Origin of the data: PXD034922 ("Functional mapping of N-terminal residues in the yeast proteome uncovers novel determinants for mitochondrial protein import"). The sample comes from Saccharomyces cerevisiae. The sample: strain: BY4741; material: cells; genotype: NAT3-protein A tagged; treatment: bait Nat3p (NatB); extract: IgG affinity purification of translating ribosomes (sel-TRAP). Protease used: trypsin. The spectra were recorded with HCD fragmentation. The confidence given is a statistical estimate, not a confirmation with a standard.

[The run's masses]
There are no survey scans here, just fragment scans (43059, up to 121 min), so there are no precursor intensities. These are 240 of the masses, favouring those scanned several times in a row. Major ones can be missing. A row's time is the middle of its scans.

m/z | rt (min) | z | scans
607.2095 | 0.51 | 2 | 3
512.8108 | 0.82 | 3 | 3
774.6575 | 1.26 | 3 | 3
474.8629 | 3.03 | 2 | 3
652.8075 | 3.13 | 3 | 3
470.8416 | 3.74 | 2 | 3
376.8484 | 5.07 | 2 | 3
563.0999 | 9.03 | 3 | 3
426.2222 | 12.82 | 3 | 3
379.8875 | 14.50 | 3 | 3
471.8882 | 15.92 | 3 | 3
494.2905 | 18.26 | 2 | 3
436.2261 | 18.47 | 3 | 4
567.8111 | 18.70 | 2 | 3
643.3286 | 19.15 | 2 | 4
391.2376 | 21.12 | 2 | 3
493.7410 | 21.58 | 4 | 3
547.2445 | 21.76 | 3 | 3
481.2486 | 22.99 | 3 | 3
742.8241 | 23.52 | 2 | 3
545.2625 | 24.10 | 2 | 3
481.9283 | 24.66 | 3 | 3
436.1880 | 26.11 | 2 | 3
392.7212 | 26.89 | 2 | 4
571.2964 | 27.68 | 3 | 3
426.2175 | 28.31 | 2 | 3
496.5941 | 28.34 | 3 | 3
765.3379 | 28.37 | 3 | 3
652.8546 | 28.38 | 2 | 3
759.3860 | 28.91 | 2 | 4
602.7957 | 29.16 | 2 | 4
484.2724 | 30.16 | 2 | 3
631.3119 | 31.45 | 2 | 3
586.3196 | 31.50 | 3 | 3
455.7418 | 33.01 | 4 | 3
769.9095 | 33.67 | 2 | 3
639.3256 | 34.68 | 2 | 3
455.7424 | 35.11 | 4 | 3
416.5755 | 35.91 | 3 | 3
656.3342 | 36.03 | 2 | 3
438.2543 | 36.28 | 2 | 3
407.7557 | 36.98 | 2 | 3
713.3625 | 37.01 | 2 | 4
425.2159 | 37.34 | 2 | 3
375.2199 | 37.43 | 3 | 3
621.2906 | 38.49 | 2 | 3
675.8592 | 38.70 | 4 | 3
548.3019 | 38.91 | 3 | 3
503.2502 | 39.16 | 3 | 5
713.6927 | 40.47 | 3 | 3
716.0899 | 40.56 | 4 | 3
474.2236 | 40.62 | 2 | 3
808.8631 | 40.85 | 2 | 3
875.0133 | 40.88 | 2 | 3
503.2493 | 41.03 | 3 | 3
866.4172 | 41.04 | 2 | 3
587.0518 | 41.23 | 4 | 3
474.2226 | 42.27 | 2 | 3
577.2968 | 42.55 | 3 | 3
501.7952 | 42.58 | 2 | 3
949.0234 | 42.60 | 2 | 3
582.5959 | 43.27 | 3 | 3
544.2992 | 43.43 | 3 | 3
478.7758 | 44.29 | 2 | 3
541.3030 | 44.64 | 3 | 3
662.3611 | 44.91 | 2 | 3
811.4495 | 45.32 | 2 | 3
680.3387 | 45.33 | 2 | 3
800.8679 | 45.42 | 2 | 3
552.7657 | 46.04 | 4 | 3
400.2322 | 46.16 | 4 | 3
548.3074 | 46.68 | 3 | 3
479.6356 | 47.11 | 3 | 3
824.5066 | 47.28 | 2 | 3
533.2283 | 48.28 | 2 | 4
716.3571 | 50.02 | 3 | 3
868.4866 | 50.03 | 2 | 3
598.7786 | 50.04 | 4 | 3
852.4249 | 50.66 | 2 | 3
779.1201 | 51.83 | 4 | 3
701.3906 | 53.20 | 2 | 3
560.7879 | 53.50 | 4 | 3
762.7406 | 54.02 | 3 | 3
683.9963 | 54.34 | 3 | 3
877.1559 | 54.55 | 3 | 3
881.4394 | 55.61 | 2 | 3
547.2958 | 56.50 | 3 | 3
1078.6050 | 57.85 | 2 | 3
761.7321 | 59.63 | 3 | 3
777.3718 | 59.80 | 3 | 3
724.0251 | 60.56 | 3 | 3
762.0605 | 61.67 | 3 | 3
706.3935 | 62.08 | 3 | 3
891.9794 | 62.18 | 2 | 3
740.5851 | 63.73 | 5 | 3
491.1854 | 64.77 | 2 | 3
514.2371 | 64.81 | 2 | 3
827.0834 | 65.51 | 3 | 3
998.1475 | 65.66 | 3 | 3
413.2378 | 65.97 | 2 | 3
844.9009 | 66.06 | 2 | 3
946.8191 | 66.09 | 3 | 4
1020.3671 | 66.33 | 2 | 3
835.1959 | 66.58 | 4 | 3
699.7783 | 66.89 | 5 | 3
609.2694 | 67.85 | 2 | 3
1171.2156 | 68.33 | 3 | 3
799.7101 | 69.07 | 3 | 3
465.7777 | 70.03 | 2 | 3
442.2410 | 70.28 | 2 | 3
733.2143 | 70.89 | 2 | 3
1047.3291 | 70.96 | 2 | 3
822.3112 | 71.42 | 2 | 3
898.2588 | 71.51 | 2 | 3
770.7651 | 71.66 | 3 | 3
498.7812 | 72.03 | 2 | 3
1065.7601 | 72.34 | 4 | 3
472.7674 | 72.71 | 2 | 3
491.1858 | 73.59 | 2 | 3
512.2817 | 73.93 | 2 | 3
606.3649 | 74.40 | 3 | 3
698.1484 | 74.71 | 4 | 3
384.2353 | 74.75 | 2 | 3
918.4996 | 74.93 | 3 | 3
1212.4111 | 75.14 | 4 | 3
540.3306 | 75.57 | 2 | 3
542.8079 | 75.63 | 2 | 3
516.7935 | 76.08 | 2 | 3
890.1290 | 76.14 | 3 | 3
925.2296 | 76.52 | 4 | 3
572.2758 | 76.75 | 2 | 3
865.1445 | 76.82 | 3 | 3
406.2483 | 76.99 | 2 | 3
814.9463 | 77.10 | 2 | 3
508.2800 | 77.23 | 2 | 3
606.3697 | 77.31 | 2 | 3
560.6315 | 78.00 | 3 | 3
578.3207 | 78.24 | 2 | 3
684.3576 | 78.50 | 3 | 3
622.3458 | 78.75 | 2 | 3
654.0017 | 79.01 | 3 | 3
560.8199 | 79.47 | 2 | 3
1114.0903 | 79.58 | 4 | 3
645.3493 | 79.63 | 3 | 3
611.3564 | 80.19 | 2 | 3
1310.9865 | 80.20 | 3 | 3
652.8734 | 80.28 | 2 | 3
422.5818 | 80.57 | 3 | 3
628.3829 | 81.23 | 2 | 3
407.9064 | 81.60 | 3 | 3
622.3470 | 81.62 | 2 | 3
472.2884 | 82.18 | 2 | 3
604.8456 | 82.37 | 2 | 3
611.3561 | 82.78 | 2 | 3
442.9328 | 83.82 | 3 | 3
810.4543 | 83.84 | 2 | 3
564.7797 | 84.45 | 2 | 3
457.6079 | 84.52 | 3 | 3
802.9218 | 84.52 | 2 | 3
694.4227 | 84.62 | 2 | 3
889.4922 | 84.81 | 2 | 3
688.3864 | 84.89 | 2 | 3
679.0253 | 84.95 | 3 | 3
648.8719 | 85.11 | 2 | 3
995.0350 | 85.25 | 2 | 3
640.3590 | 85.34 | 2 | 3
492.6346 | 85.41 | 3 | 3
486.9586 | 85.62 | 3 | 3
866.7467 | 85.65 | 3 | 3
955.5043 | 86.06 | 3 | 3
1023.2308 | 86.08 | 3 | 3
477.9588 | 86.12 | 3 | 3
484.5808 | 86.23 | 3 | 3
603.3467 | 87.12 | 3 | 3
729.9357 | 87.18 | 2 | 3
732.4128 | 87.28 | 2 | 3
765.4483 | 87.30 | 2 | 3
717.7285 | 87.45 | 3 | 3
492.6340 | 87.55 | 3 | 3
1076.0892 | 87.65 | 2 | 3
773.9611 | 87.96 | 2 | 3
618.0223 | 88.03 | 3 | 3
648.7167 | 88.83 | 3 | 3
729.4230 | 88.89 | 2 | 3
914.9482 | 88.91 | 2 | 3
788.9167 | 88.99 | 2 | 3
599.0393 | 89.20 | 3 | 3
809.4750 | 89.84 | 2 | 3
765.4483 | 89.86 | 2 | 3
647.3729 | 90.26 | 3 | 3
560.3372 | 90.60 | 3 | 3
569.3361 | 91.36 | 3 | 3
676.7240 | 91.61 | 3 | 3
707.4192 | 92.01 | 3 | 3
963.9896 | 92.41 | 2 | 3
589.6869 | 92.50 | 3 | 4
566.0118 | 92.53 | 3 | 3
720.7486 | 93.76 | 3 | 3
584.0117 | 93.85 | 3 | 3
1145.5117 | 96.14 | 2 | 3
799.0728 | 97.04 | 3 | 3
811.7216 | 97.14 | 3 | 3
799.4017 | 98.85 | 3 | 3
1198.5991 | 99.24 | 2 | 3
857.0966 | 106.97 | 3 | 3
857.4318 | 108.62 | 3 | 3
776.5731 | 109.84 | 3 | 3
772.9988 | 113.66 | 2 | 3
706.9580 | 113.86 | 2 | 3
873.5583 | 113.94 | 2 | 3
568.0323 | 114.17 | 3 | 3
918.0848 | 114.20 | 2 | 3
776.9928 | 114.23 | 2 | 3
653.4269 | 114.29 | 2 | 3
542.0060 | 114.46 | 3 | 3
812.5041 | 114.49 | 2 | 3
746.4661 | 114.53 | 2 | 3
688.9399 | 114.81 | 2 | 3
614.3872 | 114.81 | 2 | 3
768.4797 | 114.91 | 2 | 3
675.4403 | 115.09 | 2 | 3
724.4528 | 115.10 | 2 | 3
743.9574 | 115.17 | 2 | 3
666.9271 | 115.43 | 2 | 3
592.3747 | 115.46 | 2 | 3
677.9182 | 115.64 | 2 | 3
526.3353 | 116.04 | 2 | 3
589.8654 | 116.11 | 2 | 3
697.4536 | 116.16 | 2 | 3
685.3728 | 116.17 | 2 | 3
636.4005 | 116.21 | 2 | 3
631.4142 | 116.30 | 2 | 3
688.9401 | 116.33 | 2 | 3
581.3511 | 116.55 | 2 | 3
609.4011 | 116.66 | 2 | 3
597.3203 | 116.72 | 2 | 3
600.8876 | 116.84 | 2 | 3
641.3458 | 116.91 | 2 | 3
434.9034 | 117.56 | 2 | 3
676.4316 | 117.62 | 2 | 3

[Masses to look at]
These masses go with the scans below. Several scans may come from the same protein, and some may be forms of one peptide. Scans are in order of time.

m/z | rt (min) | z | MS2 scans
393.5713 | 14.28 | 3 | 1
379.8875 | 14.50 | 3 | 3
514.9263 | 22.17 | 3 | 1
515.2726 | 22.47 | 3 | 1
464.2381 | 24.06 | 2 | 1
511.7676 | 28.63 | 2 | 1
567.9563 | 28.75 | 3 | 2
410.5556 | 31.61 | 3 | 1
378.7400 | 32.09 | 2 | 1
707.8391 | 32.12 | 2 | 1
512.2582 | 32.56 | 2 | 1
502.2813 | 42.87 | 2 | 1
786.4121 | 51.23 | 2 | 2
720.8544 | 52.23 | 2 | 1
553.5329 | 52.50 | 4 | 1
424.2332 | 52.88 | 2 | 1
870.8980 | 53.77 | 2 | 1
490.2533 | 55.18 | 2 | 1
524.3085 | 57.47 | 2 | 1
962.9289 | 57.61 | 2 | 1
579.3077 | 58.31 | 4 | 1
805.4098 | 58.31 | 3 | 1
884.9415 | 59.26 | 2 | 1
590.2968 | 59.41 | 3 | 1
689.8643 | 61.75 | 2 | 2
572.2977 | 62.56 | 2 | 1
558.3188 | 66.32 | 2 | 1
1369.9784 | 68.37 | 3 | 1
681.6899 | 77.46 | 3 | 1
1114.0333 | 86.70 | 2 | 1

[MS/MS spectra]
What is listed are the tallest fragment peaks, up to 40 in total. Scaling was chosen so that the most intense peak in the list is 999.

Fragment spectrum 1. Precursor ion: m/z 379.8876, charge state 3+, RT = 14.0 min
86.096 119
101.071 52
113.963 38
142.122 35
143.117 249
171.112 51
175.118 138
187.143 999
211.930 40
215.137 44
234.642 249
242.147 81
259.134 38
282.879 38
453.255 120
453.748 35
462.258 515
Fragment matches:
a2 187.143
y8^2 462.258
internal-IG-28 143.117
y3^2 234.642
y1 175.118
y8-18^2 453.255
imm. L/I 86.096
internal-IG 171.112
b2 215.137
y8-17^2 453.748
ID: TIGIAVDHRR [fairly confident, 85%]

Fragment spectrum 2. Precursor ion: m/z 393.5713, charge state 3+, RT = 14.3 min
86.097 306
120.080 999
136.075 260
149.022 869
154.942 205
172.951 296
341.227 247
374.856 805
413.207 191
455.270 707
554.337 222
Fragment matches:
b4 455.270
imm. L/I 86.097
b3 341.227
b5 554.337
y3 413.207
ID: RIANVLVHEK [fairly confident, 90%]

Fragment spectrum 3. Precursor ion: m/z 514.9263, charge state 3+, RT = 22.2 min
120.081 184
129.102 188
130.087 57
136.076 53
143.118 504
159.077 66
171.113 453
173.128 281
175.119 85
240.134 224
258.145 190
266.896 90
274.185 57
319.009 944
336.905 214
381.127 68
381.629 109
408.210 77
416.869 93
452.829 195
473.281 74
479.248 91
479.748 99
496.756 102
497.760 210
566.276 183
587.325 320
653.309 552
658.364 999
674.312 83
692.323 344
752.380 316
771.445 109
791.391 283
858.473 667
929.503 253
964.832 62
Fragment matches:
y7 653.309
b6 692.323
y8 752.380
b7 791.391
b2-18 240.134
b2 258.145
y1-18 129.102
imm. F 120.081
y6 566.276
y5 479.248
b6-18 674.312
y4 408.210
y1-17 130.087
ID: KEEASFVVSSASSSK [confident, 99%]

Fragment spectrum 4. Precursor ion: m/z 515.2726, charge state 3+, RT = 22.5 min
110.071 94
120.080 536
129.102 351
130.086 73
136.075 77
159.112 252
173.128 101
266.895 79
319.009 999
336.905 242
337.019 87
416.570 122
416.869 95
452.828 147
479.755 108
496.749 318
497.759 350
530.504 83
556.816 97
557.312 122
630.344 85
Fragment matches: none made
ID: no peptide assigned

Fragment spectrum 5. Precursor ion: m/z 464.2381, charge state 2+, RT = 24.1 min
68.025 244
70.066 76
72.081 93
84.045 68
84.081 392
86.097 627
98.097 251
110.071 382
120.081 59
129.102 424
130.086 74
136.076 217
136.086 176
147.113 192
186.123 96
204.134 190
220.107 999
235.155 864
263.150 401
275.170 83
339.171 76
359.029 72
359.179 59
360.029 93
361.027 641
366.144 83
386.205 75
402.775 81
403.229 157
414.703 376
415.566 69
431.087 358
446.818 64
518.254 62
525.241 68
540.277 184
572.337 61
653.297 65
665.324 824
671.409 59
Fragment matches:
a2 235.155
y6 665.324
y1-18 129.102
b2 263.150
imm. K-17 84.081
imm. H 110.071
a1 98.097
y1 147.113
y2 204.134
y4 403.229
y2-18 186.123
imm. V 72.081
y3 275.170
y4-17 386.205
y1-17 130.086
imm. Q-17 84.045
b4 525.241
b5 653.297
y5 518.254
imm. F 120.081
ID: [Delta:H(2)C(2)]-VHFDQAGK [tentative, 50%]

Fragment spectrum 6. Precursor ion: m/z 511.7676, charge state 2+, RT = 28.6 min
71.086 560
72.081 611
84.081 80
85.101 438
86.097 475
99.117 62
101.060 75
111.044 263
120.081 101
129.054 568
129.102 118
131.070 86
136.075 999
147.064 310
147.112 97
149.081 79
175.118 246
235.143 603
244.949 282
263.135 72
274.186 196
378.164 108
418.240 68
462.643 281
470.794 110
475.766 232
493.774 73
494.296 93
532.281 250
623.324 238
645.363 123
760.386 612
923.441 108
Fragment matches:
imm. Y 136.075
y7 760.386
imm. V 72.081
a2 235.143
imm. L/I 86.097
y5 532.281
y1 175.118
y2 274.186
y6 645.363
y8 923.441
b3 378.164
b2 263.135
y4 418.240
ID: VYDINGSVR [confident, 99%]

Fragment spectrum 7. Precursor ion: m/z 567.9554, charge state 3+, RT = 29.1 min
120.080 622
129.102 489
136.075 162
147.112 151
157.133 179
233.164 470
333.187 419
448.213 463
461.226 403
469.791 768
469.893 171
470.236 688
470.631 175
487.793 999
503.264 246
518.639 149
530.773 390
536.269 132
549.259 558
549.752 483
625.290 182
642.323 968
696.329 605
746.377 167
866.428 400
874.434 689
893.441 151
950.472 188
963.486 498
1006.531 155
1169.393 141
Fragment matches:
b6 642.323
imm. F 120.080
y6 696.329
y5 549.259
y9 963.486
y4 448.213
y3 333.187
y8 866.428
y10^2 530.773
b6-17 625.290
b10 1006.531
b9 893.441
ID: KPTSNNPPGIFTN[Deamidated]GTR [confident, 99%]

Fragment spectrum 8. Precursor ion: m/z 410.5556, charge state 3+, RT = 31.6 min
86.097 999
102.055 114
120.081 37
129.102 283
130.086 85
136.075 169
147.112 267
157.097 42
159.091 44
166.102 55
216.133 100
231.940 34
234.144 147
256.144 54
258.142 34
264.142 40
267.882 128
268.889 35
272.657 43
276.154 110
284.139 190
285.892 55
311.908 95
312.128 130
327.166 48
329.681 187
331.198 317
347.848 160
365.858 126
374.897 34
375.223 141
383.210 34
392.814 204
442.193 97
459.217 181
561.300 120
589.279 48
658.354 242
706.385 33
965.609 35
Fragment matches:
imm. L/I 86.097
y1-18 129.102
y1 147.112
y5 658.354
internal-PW 284.139
y5^2 329.681
b4 459.217
y3 375.223
y4 561.300
imm. E 102.055
y2 276.154
b2 216.133
b4-17 442.193
y1-17 130.086
internal-PW-28 256.144
b3-18 327.166
imm. W 159.091
y2-18 258.142
ID: SKENLPWVEK [confident, 99%]

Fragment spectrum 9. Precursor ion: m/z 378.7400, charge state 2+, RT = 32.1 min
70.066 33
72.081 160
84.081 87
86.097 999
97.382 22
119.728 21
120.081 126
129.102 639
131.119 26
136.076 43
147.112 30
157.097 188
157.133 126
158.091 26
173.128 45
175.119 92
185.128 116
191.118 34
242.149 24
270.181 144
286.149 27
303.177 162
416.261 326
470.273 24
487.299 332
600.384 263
Fragment matches:
imm. L/I 86.097
a2 129.102
y5 487.299
y4 416.261
y6 600.384
b2 157.097
y3 303.177
imm. V 72.081
b3 270.181
internal-LA-28 157.133
internal-LA 185.128
y1 175.119
y3-17 286.149
y1-17 158.091
y5-17 470.273
internal-ALG 242.149
ID: GVLALGAR [confident, 99%]

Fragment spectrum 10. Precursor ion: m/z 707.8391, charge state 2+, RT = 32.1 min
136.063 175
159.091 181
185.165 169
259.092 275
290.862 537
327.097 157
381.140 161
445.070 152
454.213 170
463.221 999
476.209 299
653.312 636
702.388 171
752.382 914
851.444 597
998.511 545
Fragment matches:
y8 752.382
y7 653.312
y9 851.444
y10 998.511
b2 259.092
ID: EEASFVVSSASSSK [fairly confident, 90%]

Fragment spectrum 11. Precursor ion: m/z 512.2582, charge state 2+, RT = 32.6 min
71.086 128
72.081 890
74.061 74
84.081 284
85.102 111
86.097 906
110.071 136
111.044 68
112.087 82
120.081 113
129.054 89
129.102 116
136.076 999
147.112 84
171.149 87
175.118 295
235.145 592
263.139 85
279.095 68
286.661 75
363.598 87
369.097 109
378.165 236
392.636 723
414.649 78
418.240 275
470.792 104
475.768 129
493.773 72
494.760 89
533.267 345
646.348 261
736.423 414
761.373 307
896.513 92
Against scan 6, this peptide measures about 0.98 Da heavier. Recurring here: scan 6's b2, b3, y1 and y4. Moved by the same mass: scan 6's y5 to 533.267, y6 to 646.348, y7 to 761.373.
Fragment matches:
imm. Y 136.076
imm. L/I 86.097
imm. V 72.081
a2 235.145
y5 533.267
y7 761.373
y1 175.118
y4 418.240
y6 646.348
b3 378.165
b2 263.139
imm. R-17 112.087
internal-YD 279.095
ID: VYDIN[Deamidated]GSVR [confident, 99%]

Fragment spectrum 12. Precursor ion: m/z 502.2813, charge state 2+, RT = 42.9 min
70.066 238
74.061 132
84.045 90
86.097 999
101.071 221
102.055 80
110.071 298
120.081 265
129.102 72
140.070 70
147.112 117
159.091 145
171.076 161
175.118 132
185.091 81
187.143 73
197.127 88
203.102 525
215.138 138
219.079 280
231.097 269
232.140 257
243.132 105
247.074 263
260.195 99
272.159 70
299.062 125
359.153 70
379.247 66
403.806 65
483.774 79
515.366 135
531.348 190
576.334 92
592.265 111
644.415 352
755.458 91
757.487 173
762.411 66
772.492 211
Fragment matches:
imm. L/I 86.097
y5 644.415
a2 219.079
b2 247.074
y6 757.487
y4 515.366
y1 175.118
imm. E-18 84.045
imm. E 102.055
y6^2 379.247
ID: DMLEVLKR [fairly confident, 90%]

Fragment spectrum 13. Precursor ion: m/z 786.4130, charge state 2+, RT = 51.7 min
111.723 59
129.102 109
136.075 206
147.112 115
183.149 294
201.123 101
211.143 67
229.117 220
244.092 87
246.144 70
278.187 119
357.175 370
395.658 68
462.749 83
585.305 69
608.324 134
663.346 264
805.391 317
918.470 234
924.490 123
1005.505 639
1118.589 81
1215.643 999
Fragment matches:
y11 1215.643
y9 1005.505
b3 357.175
y7 805.391
internal-PI-28 183.149
y12-18^2 663.346
y8 918.470
b2 229.117
y11^2 608.324
y1 147.112
y1-18 129.102
a2 201.123
internal-DQ 244.092
y10 1118.589
internal-PI 211.143
ID: IDQPISIDETELAK [confident, 99%]

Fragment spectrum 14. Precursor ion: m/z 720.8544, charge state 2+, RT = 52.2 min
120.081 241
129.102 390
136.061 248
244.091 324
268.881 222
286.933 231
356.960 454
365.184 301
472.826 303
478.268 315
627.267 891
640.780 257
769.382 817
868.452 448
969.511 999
Fragment matches:
y8 969.511
y6 769.382
y7 868.452
y1-18 129.102
internal-NE 244.091
y4 478.268
y3 365.184
ID: LDNETVYQIMSK [fairly confident, 90%]

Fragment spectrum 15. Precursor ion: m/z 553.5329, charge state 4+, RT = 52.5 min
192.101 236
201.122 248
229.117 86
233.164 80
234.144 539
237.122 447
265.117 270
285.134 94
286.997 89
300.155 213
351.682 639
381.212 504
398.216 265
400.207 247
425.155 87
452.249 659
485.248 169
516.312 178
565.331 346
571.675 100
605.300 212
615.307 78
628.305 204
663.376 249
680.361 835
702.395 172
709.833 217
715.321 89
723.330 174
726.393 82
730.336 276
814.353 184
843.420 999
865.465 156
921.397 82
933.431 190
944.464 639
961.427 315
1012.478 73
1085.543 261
Fragment matches:
y6 680.361
y4 452.249
y2 234.144
y3 381.212
y5 565.331
b3 398.216
b12^2 709.833
internal-DLA 300.155
y16^3 605.300
b11^2 628.305
b4 485.248
b6 726.393
a2 233.164
b9 1012.478
ID: IFHSLQGNDKDYIDLAFSK [confident, 99%]

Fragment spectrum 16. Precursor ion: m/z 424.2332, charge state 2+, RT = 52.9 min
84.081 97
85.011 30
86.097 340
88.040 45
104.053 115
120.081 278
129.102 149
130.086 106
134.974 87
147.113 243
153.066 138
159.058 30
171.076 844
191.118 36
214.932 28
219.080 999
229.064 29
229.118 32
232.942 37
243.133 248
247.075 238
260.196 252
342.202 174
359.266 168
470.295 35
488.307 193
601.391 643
Compared with scan 12, the neutral mass is about 156.10 Da lighter. Shared peaks include scan 12's b2. Shifted by that mass: that scan's y4 to 359.266 (y3 here), y5 to 488.307 (y4 here), y6 to 601.391 (y5 here).
Fragment matches:
a2 219.080
y5 601.391
imm. L/I 86.097
y2 260.196
internal-LE 243.133
y1 147.113
b2 247.075
y4 488.307
internal-LEV 342.202
y3 359.266
y1-18 129.102
imm. M 104.053
y1-17 130.086
imm. K-17 84.081
a1 88.040
y4-18 470.295
internal-EV 229.118
b2-18 229.064
ID: DMLEVLK [confident, 99%]

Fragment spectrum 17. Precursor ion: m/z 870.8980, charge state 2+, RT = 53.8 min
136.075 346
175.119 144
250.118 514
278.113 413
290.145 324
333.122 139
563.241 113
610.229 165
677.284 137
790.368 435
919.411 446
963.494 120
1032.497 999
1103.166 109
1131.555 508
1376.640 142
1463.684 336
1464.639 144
Fragment matches:
y9 1032.497
a2 250.118
y10 1131.555
y8 919.411
y7 790.368
b2 278.113
imm. Y 136.075
y13 1463.684
y2 290.145
b5 610.229
y1 175.119
y12 1376.640
internal-SNM 333.122
y6 677.284
y5 563.241
ID: NYSNMVLELNASDDR [confident, 99%]

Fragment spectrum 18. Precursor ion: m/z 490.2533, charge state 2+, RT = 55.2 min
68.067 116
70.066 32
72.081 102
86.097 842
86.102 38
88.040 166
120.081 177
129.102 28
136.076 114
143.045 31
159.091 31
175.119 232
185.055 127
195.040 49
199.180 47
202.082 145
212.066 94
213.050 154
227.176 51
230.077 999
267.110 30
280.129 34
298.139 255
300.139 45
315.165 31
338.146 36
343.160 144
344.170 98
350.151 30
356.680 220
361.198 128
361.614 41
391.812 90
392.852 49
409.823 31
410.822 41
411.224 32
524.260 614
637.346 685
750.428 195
Fragment matches:
b2 230.077
imm. L/I 86.097
y4 637.346
y3 524.260
y1 175.119
y5 750.428
a1 88.040
b2-17 213.050
a2 202.082
b3 343.160
y2 361.198
imm. Y 136.076
y2-17 344.170
b2-18 212.066
internal-IL 227.176
internal-IL-28 199.180
imm. W 159.091
a3 315.165
internal-YW 350.151
ID: DNILYWR [confident, 99%]

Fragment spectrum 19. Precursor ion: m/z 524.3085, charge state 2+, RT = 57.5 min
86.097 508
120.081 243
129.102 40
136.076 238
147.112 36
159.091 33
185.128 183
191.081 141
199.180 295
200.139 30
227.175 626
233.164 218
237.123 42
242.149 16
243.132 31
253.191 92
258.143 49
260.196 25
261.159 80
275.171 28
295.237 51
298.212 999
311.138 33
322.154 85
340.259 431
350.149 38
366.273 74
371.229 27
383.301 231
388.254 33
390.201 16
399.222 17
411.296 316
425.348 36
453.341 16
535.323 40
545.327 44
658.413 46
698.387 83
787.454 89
Fragment matches:
imm. L/I 86.097
imm. F 120.081
a2 233.164
y7 787.454
b2 261.159
y6 658.413
y5 545.327
y1-18 129.102
y1 147.112
y3-18 371.229
y2 260.196
internal-EIGV 399.222
b3 390.201
ID: FLEIGVELK [confident, 99%]

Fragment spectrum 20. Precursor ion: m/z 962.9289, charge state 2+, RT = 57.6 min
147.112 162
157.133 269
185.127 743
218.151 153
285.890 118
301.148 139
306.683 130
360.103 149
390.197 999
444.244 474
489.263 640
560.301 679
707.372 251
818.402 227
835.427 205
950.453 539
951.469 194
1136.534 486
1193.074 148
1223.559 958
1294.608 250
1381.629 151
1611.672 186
Fragment matches:
y3 390.197
y10 1223.559
b2 185.127
y5 560.301
y4 489.263
y8 950.453
y9 1136.534
a2 157.133
y6 707.372
y11 1294.608
y7-17 818.402
y7 835.427
y14 1611.672
y1 147.112
y12 1381.629
internal-EDD 360.103
ID: ALEDDSASWDQFAVNEK [confident, 99%]

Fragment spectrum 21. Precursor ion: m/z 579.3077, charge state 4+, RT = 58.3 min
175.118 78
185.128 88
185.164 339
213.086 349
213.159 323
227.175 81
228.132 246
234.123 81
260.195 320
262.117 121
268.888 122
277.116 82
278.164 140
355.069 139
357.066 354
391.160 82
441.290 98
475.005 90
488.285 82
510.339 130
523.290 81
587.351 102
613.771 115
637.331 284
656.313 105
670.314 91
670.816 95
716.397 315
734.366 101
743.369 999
Fragment matches:
y12^2 743.369
internal-PD 213.086
a2 185.164
b2 213.159
y2 260.195
b6 716.397
y10^2 637.331
internal-LN 228.132
y4 510.339
internal-NF 262.117
b5 587.351
y12-18^2 734.366
internal-FE 277.116
internal-NFE 391.160
internal-LLNF 488.285
internal-NF-28 234.123
internal-LL 227.175
ID: VLLNFELPDYQNDKDHLIK [fairly confident, 90%]

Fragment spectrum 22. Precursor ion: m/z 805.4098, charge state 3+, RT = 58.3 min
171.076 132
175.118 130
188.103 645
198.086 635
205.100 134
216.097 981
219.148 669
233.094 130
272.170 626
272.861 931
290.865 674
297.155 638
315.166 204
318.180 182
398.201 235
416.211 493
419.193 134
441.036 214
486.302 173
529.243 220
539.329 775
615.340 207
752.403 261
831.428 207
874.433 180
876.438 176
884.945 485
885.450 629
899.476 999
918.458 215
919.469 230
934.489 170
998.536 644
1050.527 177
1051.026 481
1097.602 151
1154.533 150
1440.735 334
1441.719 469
Fragment matches:
y7 899.476
b2 216.097
a2 188.103
y8 998.536
b3-18 297.155
b2-18 198.086
y15^2 iso1 885.450
y2 272.170
b4 416.211
y15^2 884.945
y12 1440.735
y6 752.403
b4-18 398.201
b5-18 529.243
y5 615.340
b3 315.166
y18^2 1050.527
y15-17^2 876.438
y4 486.302
y16^2 934.489
y9 1097.602
internal-TM-28 205.100
internal-TMVS 419.193
internal-TM 233.094
y1 175.118
ID: NTVTMVSQLNNDVVFHETIPR [confident, 99%]

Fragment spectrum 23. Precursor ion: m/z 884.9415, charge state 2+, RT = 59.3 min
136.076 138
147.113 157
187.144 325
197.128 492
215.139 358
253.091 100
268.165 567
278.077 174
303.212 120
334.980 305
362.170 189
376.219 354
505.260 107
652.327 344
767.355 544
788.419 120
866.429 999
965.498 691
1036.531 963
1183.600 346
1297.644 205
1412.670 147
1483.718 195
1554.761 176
Fragment matches:
y7 866.429
y9 1036.531
y8 965.498
b3-18 268.165
y6 767.355
b2-18 197.128
b2 215.139
y3 376.219
y10 1183.600
y5 652.327
a2 187.144
y11 1297.644
y13 1483.718
internal-VDF 362.170
y14 1554.761
y1 147.113
y12 1412.670
y4 505.260
ID: ITAADNFAVVDFETQK [confident, 99%]

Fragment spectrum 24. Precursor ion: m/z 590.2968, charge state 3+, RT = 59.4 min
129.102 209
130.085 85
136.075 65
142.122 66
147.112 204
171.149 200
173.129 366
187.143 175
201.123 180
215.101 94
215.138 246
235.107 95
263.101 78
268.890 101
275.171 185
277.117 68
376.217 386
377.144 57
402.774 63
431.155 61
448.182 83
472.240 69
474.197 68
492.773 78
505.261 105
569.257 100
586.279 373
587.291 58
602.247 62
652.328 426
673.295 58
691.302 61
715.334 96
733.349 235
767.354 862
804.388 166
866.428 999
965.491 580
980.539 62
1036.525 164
Same neutral mass as scan 23, at another charge and at about the same time. The peaks in common include scan 23's y1, y3, y4, y5, y6, y7, y8 and y9.
Fragment matches:
y7 866.428
y6 767.354
y8 965.491
y5 652.328
y3 376.217
b6 586.279
b2 215.138
b7 733.349
y1-18 129.102
y1 147.112
y2 275.171
a2 187.143
b8 804.388
y9 1036.525
y4 505.261
b6-17 569.257
b7-18 715.334
internal-DF-28 235.107
internal-VD 215.101
y1-17 130.085
internal-ADNF 448.182
internal-DF 263.101
b5 472.240
internal-FE 277.117
internal-DNF 377.144
ID: ITAADNFAVVDFETQK [confident, 99%]

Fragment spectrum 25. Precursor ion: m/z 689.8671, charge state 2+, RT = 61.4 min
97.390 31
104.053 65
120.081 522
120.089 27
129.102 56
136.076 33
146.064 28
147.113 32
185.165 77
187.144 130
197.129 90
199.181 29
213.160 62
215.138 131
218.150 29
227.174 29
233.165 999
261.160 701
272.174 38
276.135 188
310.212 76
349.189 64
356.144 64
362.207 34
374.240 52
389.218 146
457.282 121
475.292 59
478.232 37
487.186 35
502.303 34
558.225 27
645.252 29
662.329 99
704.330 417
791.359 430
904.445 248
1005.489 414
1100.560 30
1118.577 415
Fragment matches:
a2 233.165
b2 261.160
imm. F 120.081
y7 791.359
y6 704.330
y10 1118.577
y9 1005.489
y8 904.445
internal-IT 215.138
internal-IT-28 187.144
b4-18 457.282
internal-IT-18 197.129
imm. M 104.053
internal-PEE 356.144
y3 349.189
b4 475.292
y1-18 129.102
b3 374.240
y4 478.232
internal-PEEM 487.186
y1 147.113
y10-18 1100.560
y2 218.150
internal-II 227.174
internal-II-28 199.181
internal-PEEMA 558.225
ID: FIITLSPEEMAK [confident, 99%]

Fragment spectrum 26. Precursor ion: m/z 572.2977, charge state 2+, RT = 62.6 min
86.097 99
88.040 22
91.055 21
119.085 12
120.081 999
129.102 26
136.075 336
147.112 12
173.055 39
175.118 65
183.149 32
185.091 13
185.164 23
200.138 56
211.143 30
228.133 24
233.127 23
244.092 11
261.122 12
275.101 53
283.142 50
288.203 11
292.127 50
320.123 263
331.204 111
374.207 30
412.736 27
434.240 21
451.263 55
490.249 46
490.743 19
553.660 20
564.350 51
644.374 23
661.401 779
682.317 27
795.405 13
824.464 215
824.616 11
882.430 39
Fragment matches:
imm. F 120.081
y5 661.401
imm. Y 136.075
b3 320.123
y6 824.464
y5^2 331.204
imm. L/I 86.097
y1 175.118
y3 451.263
y4 564.350
a3 292.127
b2 173.055
internal-PI-28 183.149
internal-PI 211.143
internal-YPI 374.207
y6^2 412.736
y5-17 644.374
internal-YP-28 233.127
a1 88.040
y3-17 434.240
internal-YP 261.122
y2 288.203
ID: DGFYPIYIR [confident, 99%]

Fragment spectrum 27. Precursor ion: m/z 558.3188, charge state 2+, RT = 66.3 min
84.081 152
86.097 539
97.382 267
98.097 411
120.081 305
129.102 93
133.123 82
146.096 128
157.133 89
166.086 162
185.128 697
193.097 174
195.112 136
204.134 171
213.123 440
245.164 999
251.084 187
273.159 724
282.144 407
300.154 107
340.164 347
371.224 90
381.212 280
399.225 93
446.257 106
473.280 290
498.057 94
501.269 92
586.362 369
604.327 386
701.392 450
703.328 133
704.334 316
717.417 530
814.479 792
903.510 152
Fragment matches:
imm. L/I 86.097
y6 717.417
y5 604.327
b4-18 381.212
imm. K-17 84.081
b4 399.225
y1-18 129.102
ID: VIDALQLTDK [tentative, 45%]

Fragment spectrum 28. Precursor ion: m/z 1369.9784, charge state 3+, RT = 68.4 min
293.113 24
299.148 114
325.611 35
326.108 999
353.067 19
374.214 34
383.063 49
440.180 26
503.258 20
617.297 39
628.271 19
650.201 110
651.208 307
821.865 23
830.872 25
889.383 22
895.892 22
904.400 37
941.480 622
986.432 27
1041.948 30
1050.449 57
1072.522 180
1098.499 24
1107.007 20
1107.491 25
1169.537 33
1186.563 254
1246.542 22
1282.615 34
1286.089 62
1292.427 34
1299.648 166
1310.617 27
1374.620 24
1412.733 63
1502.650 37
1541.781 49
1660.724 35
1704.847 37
Fragment matches: none made
ID: no reliable match

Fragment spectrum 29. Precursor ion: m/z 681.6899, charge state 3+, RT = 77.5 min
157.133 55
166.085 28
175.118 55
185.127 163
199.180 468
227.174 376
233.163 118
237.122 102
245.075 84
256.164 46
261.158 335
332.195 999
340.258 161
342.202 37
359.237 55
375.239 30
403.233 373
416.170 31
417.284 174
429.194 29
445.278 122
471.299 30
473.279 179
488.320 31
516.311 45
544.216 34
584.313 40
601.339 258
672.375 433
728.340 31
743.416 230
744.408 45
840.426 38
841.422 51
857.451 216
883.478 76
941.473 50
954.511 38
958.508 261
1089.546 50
Fragment matches:
a2 199.180
y6 672.375
b2 227.174
y9 958.508
y5 601.339
y7 743.416
y8 857.451
y4 473.279
internal-AL 185.127
b3 340.258
internal-DE 245.075
b8 883.478
internal-AL-28 157.133
y3 359.237
y1 175.118
y10 1089.546
y9-17 941.473
y5-17 584.313
b9 954.511
y8-17 840.426
internal-ILD 342.202
internal-LDEA 429.194
ID: LIILDEADAMTNAAQNALR [confident, 99%]

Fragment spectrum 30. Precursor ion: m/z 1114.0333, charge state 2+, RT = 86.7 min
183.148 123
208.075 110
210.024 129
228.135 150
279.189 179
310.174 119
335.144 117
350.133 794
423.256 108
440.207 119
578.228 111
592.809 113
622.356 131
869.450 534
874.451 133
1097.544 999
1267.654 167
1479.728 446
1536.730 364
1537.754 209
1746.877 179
Fragment matches:
y8 1097.544
b3 350.133
y6 869.450
y12 1479.728
y13 1536.730
y15 1746.877
y10 1267.654
y2 310.174
b5 578.228
y3 423.256
ID: SFDMPLGPDGLPMPYWLYK [confident, 99%]

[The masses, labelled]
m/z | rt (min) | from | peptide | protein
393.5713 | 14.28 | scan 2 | RIANVLVHEK | RFC3
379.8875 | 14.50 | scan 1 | TIGIAVDHRR | RPL13B (or a close relative)
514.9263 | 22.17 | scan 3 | KEEASFVVSSASSSK | TMA23
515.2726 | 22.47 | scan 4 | unlabelled | -
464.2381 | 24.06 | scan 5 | [Delta:H(2)C(2)]-VHFDQAGK (uncertain) | RPL13B (or a close relative), if the peptide is right
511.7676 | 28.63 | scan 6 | VYDINGSVR | TOP2
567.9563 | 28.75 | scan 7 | KPTSNNPPGIFTN[Deamidated]GTR | BRE5
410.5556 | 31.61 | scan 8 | SKENLPWVEK | RFC3
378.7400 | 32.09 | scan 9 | GVLALGAR | VTS1
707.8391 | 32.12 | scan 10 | EEASFVVSSASSSK | TMA23
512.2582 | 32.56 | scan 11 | VYDIN[Deamidated]GSVR | TOP2
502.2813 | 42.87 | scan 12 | DMLEVLKR | PBP1
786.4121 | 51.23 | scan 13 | IDQPISIDETELAK | PEP3
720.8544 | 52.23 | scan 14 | LDNETVYQIMSK | PEP3
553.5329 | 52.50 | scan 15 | IFHSLQGNDKDYIDLAFSK | TOP2
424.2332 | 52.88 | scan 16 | DMLEVLK | PBP1
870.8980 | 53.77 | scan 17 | NYSNMVLELNASDDR | RFC3
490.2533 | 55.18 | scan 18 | DNILYWR | PEP3
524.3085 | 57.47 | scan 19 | FLEIGVELK | RPG1
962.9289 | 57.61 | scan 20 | ALEDDSASWDQFAVNEK | PBP1
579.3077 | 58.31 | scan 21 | VLLNFELPDYQNDKDHLIK | PEP3
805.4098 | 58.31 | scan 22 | NTVTMVSQLNNDVVFHETIPR | PEP3
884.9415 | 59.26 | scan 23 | ITAADNFAVVDFETQK | BRE5
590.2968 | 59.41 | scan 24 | ITAADNFAVVDFETQK | BRE5
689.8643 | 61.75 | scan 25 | FIITLSPEEMAK | TOP2
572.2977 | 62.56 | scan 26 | DGFYPIYIR | BRE5
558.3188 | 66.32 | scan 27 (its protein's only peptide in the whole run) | VIDALQLTDK (only a guess) | PRX1, if the peptide is right (rests on one peptide)
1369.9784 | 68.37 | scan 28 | unlabelled | -
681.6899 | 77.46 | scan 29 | LIILDEADAMTNAAQNALR | RFC3
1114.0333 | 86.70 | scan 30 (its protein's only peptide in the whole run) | SFDMPLGPDGLPMPYWLYK | PRP9 (rests on one peptide)

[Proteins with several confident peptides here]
- Scans 2, 8, 17 and 29: 4 peptides of Replication factor C subunit 3 (RFC3, P38629). These scans cover residues 9-18, 74-88, 113-131 and 177-186 of its 340 residues.
- Scans 3 and 10: 2 peptides of Protein TMA23 (TMA23, Q03525). These scans cover residues 112-126 of its 211 residues.
- Scans 6, 11, 15 and 25: 3 peptides of DNA topoisomerase 2 (TOP2, P06786). These scans cover residues 223-231, 626-644 and 943-954 of its 1428 residues.
- Scans 7, 23, 24 and 26: 3 peptides of UBP3-associated protein BRE5 (BRE5, P53741). These scans cover residues 415-423, 447-462 and 489-504 of its 515 residues.
- Scans 12, 16 and 20: 3 peptides of PAB1-binding protein 1 (PBP1, P53297). These scans cover residues 208-224 and 403-410 of its 722 residues.
- Scans 13, 14, 18, 21 and 22: 5 peptides of Vacuolar membrane protein PEP3 (PEP3, P27801). These scans cover residues 165-171, 243-261, 276-296, 493-504 and 902-915 of its 918 residues.